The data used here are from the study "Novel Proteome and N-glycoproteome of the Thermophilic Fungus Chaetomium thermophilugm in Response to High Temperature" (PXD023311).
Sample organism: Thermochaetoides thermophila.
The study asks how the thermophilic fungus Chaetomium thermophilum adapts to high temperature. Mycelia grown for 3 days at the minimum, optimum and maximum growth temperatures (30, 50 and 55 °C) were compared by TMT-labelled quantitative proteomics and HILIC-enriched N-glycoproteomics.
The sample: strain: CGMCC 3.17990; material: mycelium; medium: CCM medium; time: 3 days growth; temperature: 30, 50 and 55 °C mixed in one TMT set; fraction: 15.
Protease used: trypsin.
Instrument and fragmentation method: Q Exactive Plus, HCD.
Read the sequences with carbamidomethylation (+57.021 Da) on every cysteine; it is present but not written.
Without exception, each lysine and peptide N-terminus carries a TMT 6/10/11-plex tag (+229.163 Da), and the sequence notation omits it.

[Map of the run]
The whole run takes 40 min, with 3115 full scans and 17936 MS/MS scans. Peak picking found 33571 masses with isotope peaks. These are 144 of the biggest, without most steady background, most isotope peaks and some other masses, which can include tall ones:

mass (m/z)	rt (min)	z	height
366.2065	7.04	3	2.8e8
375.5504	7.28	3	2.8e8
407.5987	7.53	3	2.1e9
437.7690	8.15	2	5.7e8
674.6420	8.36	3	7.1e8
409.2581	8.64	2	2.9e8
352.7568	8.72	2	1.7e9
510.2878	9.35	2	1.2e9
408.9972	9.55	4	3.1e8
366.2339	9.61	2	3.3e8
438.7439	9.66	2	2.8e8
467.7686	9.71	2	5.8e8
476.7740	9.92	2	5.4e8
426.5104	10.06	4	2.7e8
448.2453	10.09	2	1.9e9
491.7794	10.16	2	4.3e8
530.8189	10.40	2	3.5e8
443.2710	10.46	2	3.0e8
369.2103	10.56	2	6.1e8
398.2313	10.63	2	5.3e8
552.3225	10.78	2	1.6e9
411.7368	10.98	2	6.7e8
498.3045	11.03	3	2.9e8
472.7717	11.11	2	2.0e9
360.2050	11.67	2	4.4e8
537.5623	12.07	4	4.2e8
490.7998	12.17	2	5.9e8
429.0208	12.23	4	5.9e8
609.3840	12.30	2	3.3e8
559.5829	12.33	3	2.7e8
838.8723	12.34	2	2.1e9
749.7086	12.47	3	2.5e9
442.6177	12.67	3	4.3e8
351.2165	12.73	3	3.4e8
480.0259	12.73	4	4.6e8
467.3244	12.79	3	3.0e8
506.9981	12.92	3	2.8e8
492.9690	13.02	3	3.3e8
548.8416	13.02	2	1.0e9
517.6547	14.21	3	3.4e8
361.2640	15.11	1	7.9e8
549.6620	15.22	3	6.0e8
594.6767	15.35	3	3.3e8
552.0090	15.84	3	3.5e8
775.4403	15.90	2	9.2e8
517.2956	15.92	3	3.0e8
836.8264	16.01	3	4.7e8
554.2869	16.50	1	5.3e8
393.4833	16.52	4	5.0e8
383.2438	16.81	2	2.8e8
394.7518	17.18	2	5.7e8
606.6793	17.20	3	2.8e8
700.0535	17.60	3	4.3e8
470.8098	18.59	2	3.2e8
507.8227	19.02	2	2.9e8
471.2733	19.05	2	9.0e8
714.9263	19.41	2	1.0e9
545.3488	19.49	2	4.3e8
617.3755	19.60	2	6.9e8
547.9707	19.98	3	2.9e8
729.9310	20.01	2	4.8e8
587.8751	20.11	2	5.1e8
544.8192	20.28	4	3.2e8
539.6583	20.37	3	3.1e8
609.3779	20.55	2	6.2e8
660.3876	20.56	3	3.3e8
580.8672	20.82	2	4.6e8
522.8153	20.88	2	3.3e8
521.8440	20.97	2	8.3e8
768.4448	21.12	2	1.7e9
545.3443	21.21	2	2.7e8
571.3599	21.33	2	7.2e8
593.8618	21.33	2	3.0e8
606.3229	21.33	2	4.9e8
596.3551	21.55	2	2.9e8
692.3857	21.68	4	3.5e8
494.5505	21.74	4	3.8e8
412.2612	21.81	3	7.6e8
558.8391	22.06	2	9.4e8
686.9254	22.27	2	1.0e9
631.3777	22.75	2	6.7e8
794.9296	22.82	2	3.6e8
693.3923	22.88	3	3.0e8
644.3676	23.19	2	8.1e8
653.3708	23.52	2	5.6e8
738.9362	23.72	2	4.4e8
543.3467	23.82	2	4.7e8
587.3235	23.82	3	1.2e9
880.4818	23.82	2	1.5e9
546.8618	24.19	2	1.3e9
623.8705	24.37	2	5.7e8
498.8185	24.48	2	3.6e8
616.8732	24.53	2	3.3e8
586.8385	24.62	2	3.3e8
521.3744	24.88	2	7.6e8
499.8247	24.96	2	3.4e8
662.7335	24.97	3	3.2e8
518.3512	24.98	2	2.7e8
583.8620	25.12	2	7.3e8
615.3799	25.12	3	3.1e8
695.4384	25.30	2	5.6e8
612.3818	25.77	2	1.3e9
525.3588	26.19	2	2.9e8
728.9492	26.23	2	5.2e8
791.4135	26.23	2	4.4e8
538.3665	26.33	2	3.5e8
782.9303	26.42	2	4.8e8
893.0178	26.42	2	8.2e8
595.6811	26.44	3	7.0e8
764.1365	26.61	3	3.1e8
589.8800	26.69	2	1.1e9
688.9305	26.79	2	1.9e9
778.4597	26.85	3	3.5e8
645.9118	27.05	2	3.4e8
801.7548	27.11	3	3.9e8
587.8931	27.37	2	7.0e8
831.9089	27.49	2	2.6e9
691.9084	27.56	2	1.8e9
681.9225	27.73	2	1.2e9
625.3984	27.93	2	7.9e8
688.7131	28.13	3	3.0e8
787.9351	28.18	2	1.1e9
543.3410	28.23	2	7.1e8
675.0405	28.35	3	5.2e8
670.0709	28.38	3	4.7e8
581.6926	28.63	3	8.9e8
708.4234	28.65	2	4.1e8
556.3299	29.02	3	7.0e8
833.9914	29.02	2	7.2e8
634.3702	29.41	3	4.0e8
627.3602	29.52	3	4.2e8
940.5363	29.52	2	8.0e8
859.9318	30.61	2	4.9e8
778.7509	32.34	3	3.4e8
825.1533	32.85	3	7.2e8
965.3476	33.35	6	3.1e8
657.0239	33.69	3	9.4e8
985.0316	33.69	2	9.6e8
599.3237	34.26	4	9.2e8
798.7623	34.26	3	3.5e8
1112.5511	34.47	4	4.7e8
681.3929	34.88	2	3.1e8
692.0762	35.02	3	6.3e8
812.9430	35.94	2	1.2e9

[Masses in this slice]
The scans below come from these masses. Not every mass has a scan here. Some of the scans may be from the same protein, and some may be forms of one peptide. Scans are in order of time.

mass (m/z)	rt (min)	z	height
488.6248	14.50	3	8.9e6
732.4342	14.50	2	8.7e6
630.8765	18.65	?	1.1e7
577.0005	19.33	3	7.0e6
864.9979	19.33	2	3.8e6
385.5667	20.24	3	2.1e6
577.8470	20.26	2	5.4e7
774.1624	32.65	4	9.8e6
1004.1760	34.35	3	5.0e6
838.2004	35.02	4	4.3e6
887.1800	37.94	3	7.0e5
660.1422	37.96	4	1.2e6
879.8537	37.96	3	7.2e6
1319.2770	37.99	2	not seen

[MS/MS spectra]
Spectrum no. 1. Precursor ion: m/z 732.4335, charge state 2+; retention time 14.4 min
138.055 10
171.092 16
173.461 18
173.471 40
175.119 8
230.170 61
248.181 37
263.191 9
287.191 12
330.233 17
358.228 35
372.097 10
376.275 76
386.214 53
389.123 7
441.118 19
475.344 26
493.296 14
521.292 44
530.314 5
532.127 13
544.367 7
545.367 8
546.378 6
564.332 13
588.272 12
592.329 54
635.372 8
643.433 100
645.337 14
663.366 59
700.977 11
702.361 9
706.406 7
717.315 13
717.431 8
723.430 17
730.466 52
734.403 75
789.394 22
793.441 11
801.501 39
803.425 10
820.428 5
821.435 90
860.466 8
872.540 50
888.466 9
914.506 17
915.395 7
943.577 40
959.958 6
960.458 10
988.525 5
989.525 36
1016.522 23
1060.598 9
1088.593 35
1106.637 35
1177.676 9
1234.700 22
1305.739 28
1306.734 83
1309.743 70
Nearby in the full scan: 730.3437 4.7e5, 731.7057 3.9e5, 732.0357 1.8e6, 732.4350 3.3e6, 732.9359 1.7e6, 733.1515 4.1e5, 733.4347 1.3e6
Best candidate: GAYAAASPAVK, 99%
From: Coenzyme A synthetase-like protein (CTHT_0063670, G0SEG5, Chaetomium thermophilum)
What each peak is:
376.275 y1
475.344 y2
546.378 y3
643.433 y4
730.466 y5
801.501 y6
872.540 y7
943.577 y8
1106.637 y9
1177.676 y10
287.191 b1
358.228 b2
521.292 b3
592.329 b4
663.366 b5
734.403 b6
821.435 b7
989.525 b9
1088.593 b10
803.425 b7-H2O
330.233 a2
493.296 a3
564.332 a4
635.372 a5
706.406 a6
793.441 a7
1060.598 a10
723.430 prec-H2O^2
230.170 whole tag

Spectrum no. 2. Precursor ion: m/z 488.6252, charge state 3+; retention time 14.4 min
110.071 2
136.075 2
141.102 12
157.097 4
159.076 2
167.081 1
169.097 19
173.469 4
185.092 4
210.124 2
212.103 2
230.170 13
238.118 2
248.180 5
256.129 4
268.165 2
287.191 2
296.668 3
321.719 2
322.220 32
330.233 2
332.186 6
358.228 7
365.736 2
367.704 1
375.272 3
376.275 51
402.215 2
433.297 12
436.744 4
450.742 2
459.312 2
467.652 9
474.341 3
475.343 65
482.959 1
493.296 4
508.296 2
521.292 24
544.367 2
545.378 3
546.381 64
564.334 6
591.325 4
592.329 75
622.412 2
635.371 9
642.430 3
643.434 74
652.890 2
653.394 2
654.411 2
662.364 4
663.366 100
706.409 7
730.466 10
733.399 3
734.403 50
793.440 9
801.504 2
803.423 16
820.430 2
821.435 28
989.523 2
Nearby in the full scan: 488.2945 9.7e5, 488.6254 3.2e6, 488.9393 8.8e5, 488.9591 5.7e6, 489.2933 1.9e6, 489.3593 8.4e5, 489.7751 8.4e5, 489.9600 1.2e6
The same neutral mass as scan 1, at another charge and at about the same time. Shared peaks include that scan's b7, b9, y1, y2, y3, y4, y5 and y6.
Best candidate: GAYAAASPAVK, 99%
From: Coenzyme A synthetase-like protein (CTHT_0063670, G0SEG5, Chaetomium thermophilum)
What each peak is:
376.275 y1
475.343 y2
546.381 y3
643.434 y4
322.220 y4^2
730.466 y5
365.736 y5^2
801.504 y6
287.191 b1
358.228 b2
521.292 b3
592.329 b4
663.366 b5
734.403 b6
821.435 b7
989.523 b9
803.423 b7-H2O
330.233 a2
493.296 a3
564.334 a4
635.371 a5
706.409 a6
793.440 a7
141.102 int(PA-CO)
157.097 int(SP-CO)
159.076 int(AS)
167.081 int(SP-H2O)
169.097 int(PA)
185.092 int(SP)
238.118 int(ASP-H2O)
256.129 int(ASP)
268.165 int(PAV)
136.075 imm Y
230.170 whole tag

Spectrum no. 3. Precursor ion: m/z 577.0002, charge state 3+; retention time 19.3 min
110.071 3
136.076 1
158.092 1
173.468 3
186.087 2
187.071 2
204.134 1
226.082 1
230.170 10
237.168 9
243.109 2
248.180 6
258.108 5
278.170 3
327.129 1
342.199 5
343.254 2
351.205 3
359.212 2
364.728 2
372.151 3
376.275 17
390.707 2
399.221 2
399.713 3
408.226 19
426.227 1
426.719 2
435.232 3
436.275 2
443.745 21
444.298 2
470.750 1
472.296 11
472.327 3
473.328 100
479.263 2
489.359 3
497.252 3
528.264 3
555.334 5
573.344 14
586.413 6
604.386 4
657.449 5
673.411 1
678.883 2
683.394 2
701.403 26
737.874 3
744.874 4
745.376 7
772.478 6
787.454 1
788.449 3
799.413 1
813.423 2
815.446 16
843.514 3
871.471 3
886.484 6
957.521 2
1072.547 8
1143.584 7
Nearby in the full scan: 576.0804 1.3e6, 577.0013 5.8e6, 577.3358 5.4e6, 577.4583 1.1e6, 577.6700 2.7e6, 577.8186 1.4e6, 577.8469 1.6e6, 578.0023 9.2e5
Best candidate: EITQNAADALPK, 99%
From: Programmed cell death protein 2 C-terminal domain-containing protein (CTHT_0019110, G0S2Z8, Chaetomium thermophilum)
What each peak is:
376.275 y1
473.328 y2
237.168 y2^2
586.413 y3
657.449 y4
772.478 y5
843.514 y6
359.212 b1
472.296 b2
573.344 b3
701.403 b4
815.446 b5
886.484 b6
957.521 b7
1072.547 b8
1143.584 b9
555.334 b3-H2O
683.394 b4-H2O
444.298 a2
673.411 a4
787.454 a5
158.092 int(NA-CO)
186.087 int(NA)
187.071 int(AD)
243.109 int(QN)
258.108 int(AAD)
372.151 int(NAAD)
230.170 whole tag

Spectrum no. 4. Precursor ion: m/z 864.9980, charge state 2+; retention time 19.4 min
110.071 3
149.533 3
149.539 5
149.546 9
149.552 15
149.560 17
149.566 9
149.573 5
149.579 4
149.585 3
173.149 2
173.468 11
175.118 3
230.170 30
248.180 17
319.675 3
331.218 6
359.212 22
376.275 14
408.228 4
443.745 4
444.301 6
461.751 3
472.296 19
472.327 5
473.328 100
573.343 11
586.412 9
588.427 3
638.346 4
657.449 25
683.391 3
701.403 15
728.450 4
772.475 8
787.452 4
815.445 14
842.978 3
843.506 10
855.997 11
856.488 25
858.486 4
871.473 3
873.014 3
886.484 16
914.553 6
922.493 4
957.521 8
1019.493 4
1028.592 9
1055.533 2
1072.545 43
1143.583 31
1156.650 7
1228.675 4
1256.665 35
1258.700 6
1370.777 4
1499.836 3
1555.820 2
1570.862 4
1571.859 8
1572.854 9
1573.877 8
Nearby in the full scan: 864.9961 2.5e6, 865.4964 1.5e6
The same neutral mass as scan 3, at another charge and at about the same time. The peaks in common include that scan's b8, b9, y1, y2, y3, y4, y5 and y6.
Best candidate: EITQNAADALPK, 99%
From: Programmed cell death protein 2 C-terminal domain-containing protein (CTHT_0019110, G0S2Z8, Chaetomium thermophilum)
What each peak is:
376.275 y1
473.328 y2
586.412 y3
657.449 y4
772.475 y5
843.506 y6
914.553 y7
1028.592 y8
1156.650 y9
1370.777 y11
359.212 b1
472.296 b2
573.343 b3
701.403 b4
815.445 b5
886.484 b6
957.521 b7
1072.545 b8
1143.583 b9
1256.665 b10
683.391 b4-H2O
331.218 a1
444.301 a2
787.452 a5
858.486 a6
1228.675 a10
855.997 prec-H2O^2
856.488 prec-NH3^2
230.170 whole tag

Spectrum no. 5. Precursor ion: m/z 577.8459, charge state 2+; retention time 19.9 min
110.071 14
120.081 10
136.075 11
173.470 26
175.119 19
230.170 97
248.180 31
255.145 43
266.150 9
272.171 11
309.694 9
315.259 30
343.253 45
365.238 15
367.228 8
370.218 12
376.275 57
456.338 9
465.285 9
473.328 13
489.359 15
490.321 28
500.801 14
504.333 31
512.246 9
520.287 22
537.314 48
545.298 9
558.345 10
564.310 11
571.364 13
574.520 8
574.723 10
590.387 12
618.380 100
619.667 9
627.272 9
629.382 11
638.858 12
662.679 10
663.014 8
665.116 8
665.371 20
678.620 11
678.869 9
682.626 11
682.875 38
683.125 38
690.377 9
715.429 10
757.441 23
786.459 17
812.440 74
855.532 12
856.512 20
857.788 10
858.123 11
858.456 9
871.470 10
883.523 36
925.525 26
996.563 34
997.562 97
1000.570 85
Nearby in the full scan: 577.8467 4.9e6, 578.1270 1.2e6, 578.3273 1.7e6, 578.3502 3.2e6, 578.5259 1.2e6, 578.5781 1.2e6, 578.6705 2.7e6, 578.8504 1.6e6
Best candidate: IFQPPAPR, 99%
From: DUF2433 domain-containing protein (CTHT_0043510, G0S8V0, Chaetomium thermophilum)
What each peak is:
175.119 y1
272.171 y2
537.314 y5
665.371 y6
812.440 y7
343.253 b1
490.321 b2
618.380 b3
715.429 b4
883.523 b6
255.145 y2-NH3
520.287 y5-NH3
315.259 a1
590.387 a3
855.532 a6
266.150 int(PPA)
120.081 imm F
230.170 whole tag

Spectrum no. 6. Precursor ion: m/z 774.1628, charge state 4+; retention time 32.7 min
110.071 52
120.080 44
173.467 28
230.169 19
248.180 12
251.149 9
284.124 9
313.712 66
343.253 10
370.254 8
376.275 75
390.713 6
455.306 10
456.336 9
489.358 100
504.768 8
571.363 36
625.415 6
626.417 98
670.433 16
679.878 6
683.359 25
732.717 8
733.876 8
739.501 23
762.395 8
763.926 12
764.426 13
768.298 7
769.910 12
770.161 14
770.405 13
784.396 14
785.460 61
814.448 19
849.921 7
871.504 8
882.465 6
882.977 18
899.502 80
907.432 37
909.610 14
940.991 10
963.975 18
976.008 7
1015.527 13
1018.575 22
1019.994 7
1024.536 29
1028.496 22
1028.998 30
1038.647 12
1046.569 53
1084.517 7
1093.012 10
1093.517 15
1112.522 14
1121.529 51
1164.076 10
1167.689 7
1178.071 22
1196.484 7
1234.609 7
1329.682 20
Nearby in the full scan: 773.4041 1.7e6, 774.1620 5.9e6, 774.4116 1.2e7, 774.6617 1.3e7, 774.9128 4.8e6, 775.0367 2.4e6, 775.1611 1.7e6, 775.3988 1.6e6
Best candidate: ILDVDNFPADHTMDLEEGLIHLK, 99%
From: DUF833 domain-containing protein (CTHT_0044750, G0S968, Chaetomium thermophilum)
What each peak is:
376.275 y1
489.358 y2
626.417 y3
313.712 y3^2
739.501 y4
370.254 y4^2
909.610 y6
455.306 y6^2
1038.647 y7
1167.689 y8
763.926 y11^2
814.448 y12^2
882.977 y13^2
976.008 y15^2
1024.536 y16^2
683.359 y16^3
343.253 b1
456.336 b2
571.363 b3
670.433 b4
785.460 b5
899.502 b6
1046.569 b7
1329.682 b10
733.876 b11^2
784.396 b12^2
849.921 b13^2
907.432 b14^2
963.975 b15^2
1028.496 b16^2
1093.012 b17^2
1121.529 b18^2
1178.071 b19^2
1234.609 b20^2
1015.527 y16-H2O^2
1112.522 b18-H2O^2
871.504 a6
1018.575 a7
769.910 prec-NH3^4
251.149 int(IH)
284.124 int(PAD)
110.071 imm H
120.080 imm F
230.169 whole tag
764.426 y11^2 isotope
770.161 prec-NH3^4 isotope
1028.998 b16^2 isotope
1093.517 b17^2 isotope

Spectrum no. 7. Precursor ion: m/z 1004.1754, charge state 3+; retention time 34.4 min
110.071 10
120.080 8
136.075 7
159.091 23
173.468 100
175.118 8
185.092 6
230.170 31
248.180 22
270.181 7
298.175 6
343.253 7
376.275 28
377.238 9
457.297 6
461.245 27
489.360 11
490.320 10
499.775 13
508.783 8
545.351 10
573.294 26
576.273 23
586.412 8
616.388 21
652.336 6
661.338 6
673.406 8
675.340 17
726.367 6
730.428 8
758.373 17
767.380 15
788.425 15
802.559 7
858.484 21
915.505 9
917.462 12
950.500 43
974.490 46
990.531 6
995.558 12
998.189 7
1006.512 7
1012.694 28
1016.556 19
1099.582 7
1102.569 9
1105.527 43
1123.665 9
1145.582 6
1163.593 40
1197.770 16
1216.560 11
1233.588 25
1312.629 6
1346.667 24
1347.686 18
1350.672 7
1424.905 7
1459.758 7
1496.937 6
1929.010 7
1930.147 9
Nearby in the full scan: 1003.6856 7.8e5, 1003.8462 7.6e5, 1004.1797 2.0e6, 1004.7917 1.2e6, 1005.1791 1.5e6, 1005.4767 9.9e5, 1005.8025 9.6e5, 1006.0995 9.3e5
Best candidate: TTIAGGQGTM[+15.9949]WTTLLQMGELVDTANR, 99%
From: DUF2433 domain-containing protein (CTHT_0043510, G0S8V0, Chaetomium thermophilum)
What each peak is:
175.118 y1
461.245 y4
576.273 y5
675.340 y6
788.425 y7
917.462 y8
974.490 y9
1105.527 y10
1233.588 y11
1346.667 y12
1459.758 y13
545.351 b3
616.388 b4
673.406 b5
730.428 b6
858.484 b7
915.505 b8
1016.556 b9
1163.593 b10
1216.560 y11-NH3
1145.582 b10-H2O
159.091 imm W
230.170 whole tag

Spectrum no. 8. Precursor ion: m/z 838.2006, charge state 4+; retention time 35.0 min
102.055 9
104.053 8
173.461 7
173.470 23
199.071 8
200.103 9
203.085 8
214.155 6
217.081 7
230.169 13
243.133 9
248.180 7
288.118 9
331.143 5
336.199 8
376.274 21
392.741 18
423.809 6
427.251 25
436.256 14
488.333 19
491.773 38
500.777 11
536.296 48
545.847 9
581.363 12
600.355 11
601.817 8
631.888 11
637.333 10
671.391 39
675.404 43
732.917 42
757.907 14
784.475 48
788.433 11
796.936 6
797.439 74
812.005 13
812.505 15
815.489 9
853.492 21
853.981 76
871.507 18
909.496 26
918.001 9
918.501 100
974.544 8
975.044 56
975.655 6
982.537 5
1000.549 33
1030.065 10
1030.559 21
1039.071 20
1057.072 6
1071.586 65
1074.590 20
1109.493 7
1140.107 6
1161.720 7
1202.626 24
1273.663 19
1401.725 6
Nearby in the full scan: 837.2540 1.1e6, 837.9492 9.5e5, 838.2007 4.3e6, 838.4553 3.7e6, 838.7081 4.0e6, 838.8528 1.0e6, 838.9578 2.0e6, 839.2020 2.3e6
Best candidate: IEQALSEAMAQLEIEDSTADELKK, 99%
From: Ribosome-associated molecular chaperone SSB1 (SSB1, G0SCU5, Chaetomium thermophilum)
What each peak is:
376.274 y1
423.809 y3^2
975.655 y4
488.333 y4^2
545.847 y5^2
1161.720 y6
581.363 y6^2
631.888 y7^2
675.404 y8^2
732.917 y9^2
797.439 y10^2
853.981 y11^2
918.501 y12^2
975.044 y13^2
1039.071 y14^2
1074.590 y15^2
1140.107 y16^2
600.355 b3
671.391 b4
784.475 b5
871.507 b6
1000.549 b7
1071.586 b8
1202.626 b9
1273.663 b10
1401.725 b11
788.433 y10-H2O^2
909.496 y12-H2O^2
1030.065 y14-H2O^2
1030.559 y14-NH3^2
853.492 b6-H2O
982.537 b7-H2O
199.071 int(SE-H2O)
200.103 int(QA)
203.085 int(AM)
217.081 int(SE)
243.133 int(LE)
288.118 int(SEA)
331.143 int(MAQ)
102.055 imm E
104.053 imm M
230.169 whole tag

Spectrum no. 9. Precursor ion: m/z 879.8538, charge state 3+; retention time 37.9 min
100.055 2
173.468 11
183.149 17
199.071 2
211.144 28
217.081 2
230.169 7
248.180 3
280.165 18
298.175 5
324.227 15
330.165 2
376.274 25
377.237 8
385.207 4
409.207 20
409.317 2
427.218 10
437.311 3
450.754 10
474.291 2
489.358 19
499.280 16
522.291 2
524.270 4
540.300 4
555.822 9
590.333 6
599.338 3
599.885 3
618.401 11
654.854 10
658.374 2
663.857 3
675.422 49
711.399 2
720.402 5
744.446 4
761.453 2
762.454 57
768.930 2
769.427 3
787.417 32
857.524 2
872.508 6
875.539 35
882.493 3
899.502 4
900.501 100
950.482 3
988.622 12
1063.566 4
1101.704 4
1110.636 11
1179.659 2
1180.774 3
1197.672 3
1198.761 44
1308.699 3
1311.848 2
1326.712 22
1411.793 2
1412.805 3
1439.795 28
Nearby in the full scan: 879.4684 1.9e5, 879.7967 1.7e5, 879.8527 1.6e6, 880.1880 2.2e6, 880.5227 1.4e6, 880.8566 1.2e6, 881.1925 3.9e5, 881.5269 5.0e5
Best candidate: FPPSELPLSELPLLLSGELK, 99%
From: DUF2433 domain-containing protein (CTHT_0043510, G0S8V0, Chaetomium thermophilum)
What each peak is:
376.274 y1
489.358 y2
618.401 y3
675.422 y4
762.454 y5
875.539 y6
988.622 y7
1101.704 y8
1198.761 y9
599.885 y9^2
1311.848 y10
377.237 b1
474.291 b2
658.374 b4
787.417 b5
900.501 b6
1110.636 b8
1197.672 b9
1326.712 b10
1439.795 b11
744.446 y5-H2O
857.524 y6-H2O
882.493 b6-H2O
1179.659 b9-H2O
1308.699 b10-H2O
872.508 a6
1411.793 a11
183.149 int(LP-CO)
199.071 int(SE-H2O)
211.144 int(LP)
217.081 int(SE)
280.165 int(PLS-H2O)
298.175 int(PLS)
324.227 int(LPL)
330.165 int(SEL)
427.218 int(PSEL)
437.311 int(LPLL)
524.270 int(PPSEL)
540.300 int(PLSEL)
230.169 whole tag
1412.805 a11 isotope

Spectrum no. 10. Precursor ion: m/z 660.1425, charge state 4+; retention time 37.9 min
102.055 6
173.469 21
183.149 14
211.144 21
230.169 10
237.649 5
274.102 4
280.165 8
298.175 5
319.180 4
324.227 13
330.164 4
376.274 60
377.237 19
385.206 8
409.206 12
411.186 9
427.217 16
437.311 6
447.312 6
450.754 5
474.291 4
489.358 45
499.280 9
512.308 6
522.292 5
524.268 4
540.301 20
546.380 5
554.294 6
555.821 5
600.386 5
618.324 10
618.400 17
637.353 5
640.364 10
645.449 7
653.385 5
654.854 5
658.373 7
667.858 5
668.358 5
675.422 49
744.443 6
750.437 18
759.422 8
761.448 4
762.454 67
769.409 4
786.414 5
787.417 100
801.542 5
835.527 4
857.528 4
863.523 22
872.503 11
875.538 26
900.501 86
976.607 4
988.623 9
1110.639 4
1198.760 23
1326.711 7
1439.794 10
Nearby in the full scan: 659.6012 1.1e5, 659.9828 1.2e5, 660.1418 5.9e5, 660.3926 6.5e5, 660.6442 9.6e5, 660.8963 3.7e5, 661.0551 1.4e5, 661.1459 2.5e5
Same neutral mass as scan 9, in a different charge state and at about the same time. Recurring here: scan 9's y1, y2, y3, y4, y5, y6, y7 and y9.
Best candidate: FPPSELPLSELPLLLSGELK, 99%
From: DUF2433 domain-containing protein (CTHT_0043510, G0S8V0, Chaetomium thermophilum)
What each peak is:
376.274 y1
489.358 y2
618.400 y3
675.422 y4
762.454 y5
875.538 y6
988.623 y7
1198.760 y9
377.237 b1
474.291 b2
658.373 b4
787.417 b5
900.501 b6
1110.639 b8
1326.711 b10
1439.794 b11
600.386 y3-H2O
744.443 y5-H2O
857.528 y6-H2O
640.364 b4-H2O
769.409 b5-H2O
759.422 a5
872.503 a6
183.149 int(LP-CO)
211.144 int(LP)
274.102 int(SGE)
280.165 int(PLS-H2O)
298.175 int(PLS)
324.227 int(LPL)
330.164 int(SEL)
411.186 int(PPSE)
427.217 int(PSEL)
437.311 int(LPLL)
524.268 int(PPSEL)
540.301 int(PLSEL)
637.353 int(PSELPL)
102.055 imm E
230.169 whole tag

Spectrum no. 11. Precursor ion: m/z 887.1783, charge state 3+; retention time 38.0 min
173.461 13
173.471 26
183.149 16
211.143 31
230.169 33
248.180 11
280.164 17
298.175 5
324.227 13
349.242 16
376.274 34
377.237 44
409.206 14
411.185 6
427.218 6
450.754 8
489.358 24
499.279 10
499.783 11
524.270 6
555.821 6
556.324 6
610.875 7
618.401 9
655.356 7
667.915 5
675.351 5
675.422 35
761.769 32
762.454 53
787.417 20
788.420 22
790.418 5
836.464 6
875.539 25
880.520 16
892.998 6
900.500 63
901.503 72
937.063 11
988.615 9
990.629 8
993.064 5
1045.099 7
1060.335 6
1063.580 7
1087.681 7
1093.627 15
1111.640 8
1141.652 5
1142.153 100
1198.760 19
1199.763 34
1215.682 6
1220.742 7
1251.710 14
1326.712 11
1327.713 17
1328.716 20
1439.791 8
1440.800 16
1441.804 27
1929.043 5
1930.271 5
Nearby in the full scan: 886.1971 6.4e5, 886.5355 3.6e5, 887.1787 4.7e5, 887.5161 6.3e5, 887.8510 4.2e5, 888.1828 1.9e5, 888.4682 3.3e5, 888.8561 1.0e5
Best candidate: none found

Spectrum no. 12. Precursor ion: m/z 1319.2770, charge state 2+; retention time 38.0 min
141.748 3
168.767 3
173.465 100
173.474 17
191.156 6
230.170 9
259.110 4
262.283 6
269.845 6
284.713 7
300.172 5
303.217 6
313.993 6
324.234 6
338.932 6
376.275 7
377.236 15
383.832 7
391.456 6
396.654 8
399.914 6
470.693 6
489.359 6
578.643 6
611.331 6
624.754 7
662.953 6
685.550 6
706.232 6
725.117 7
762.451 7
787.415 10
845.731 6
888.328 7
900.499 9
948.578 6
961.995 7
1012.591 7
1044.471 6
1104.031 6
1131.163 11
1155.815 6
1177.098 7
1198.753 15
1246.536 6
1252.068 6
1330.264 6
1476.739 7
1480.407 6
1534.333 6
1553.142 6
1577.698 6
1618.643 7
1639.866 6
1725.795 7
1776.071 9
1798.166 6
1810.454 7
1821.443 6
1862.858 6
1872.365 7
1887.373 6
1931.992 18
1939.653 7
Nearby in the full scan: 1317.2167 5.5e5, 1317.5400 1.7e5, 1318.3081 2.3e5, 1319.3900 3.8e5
The same neutral mass as scan 9, at another charge and at about the same time. The peaks in common include that scan's b1, b5, b6, y1, y2, y5 and y9.
Best candidate: FPPSELPLSELPLLLSGELK, 90%
From: DUF2433 domain-containing protein (CTHT_0043510, G0S8V0, Chaetomium thermophilum)
What each peak is:
376.275 y1
489.359 y2
762.451 y5
1198.753 y9
1131.163 y19^2
377.236 b1
787.415 b5
900.499 b6
230.170 whole tag

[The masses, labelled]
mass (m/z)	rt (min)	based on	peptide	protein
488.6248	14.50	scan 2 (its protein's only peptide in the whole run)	GAYAAASPAVK	Coenzyme A synthetase-like protein (G0SEG5) (rests on one peptide)
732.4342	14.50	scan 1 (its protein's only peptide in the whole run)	GAYAAASPAVK	Coenzyme A synthetase-like protein (G0SEG5) (rests on one peptide)
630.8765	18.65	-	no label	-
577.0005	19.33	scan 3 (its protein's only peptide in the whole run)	EITQNAADALPK	Programmed cell death protein 2 C-terminal domain-containing protein (G0S2Z8) (rests on one peptide)
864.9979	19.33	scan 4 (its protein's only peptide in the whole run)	EITQNAADALPK	Programmed cell death protein 2 C-terminal domain-containing protein (G0S2Z8) (rests on one peptide)
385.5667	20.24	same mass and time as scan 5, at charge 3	IFQPPAPR	DUF2433 domain-containing protein (G0S8V0)
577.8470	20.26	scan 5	IFQPPAPR	DUF2433 domain-containing protein (G0S8V0)
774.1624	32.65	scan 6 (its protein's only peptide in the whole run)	ILDVDNFPADHTMDLEEGLIHLK	DUF833 domain-containing protein (G0S968) (rests on one peptide)
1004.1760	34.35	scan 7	TTIAGGQGTM[+15.9949]WTTLLQMGELVDTANR	DUF2433 domain-containing protein (G0S8V0)
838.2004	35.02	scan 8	IEQALSEAMAQLEIEDSTADELKK	SSB1
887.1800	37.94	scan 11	no label	-
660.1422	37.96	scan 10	FPPSELPLSELPLLLSGELK	DUF2433 domain-containing protein (G0S8V0)
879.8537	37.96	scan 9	FPPSELPLSELPLLLSGELK	DUF2433 domain-containing protein (G0S8V0)
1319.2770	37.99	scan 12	FPPSELPLSELPLLLSGELK	DUF2433 domain-containing protein (G0S8V0)

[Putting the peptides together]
- Scans 5, 7, 9, 10 and 12: 3 peptides of DUF2433 domain-containing protein (CTHT_0043510, G0S8V0, Chaetomium thermophilum). These scans cover residues 222-241, 312-337 and 713-720 of its 803 residues.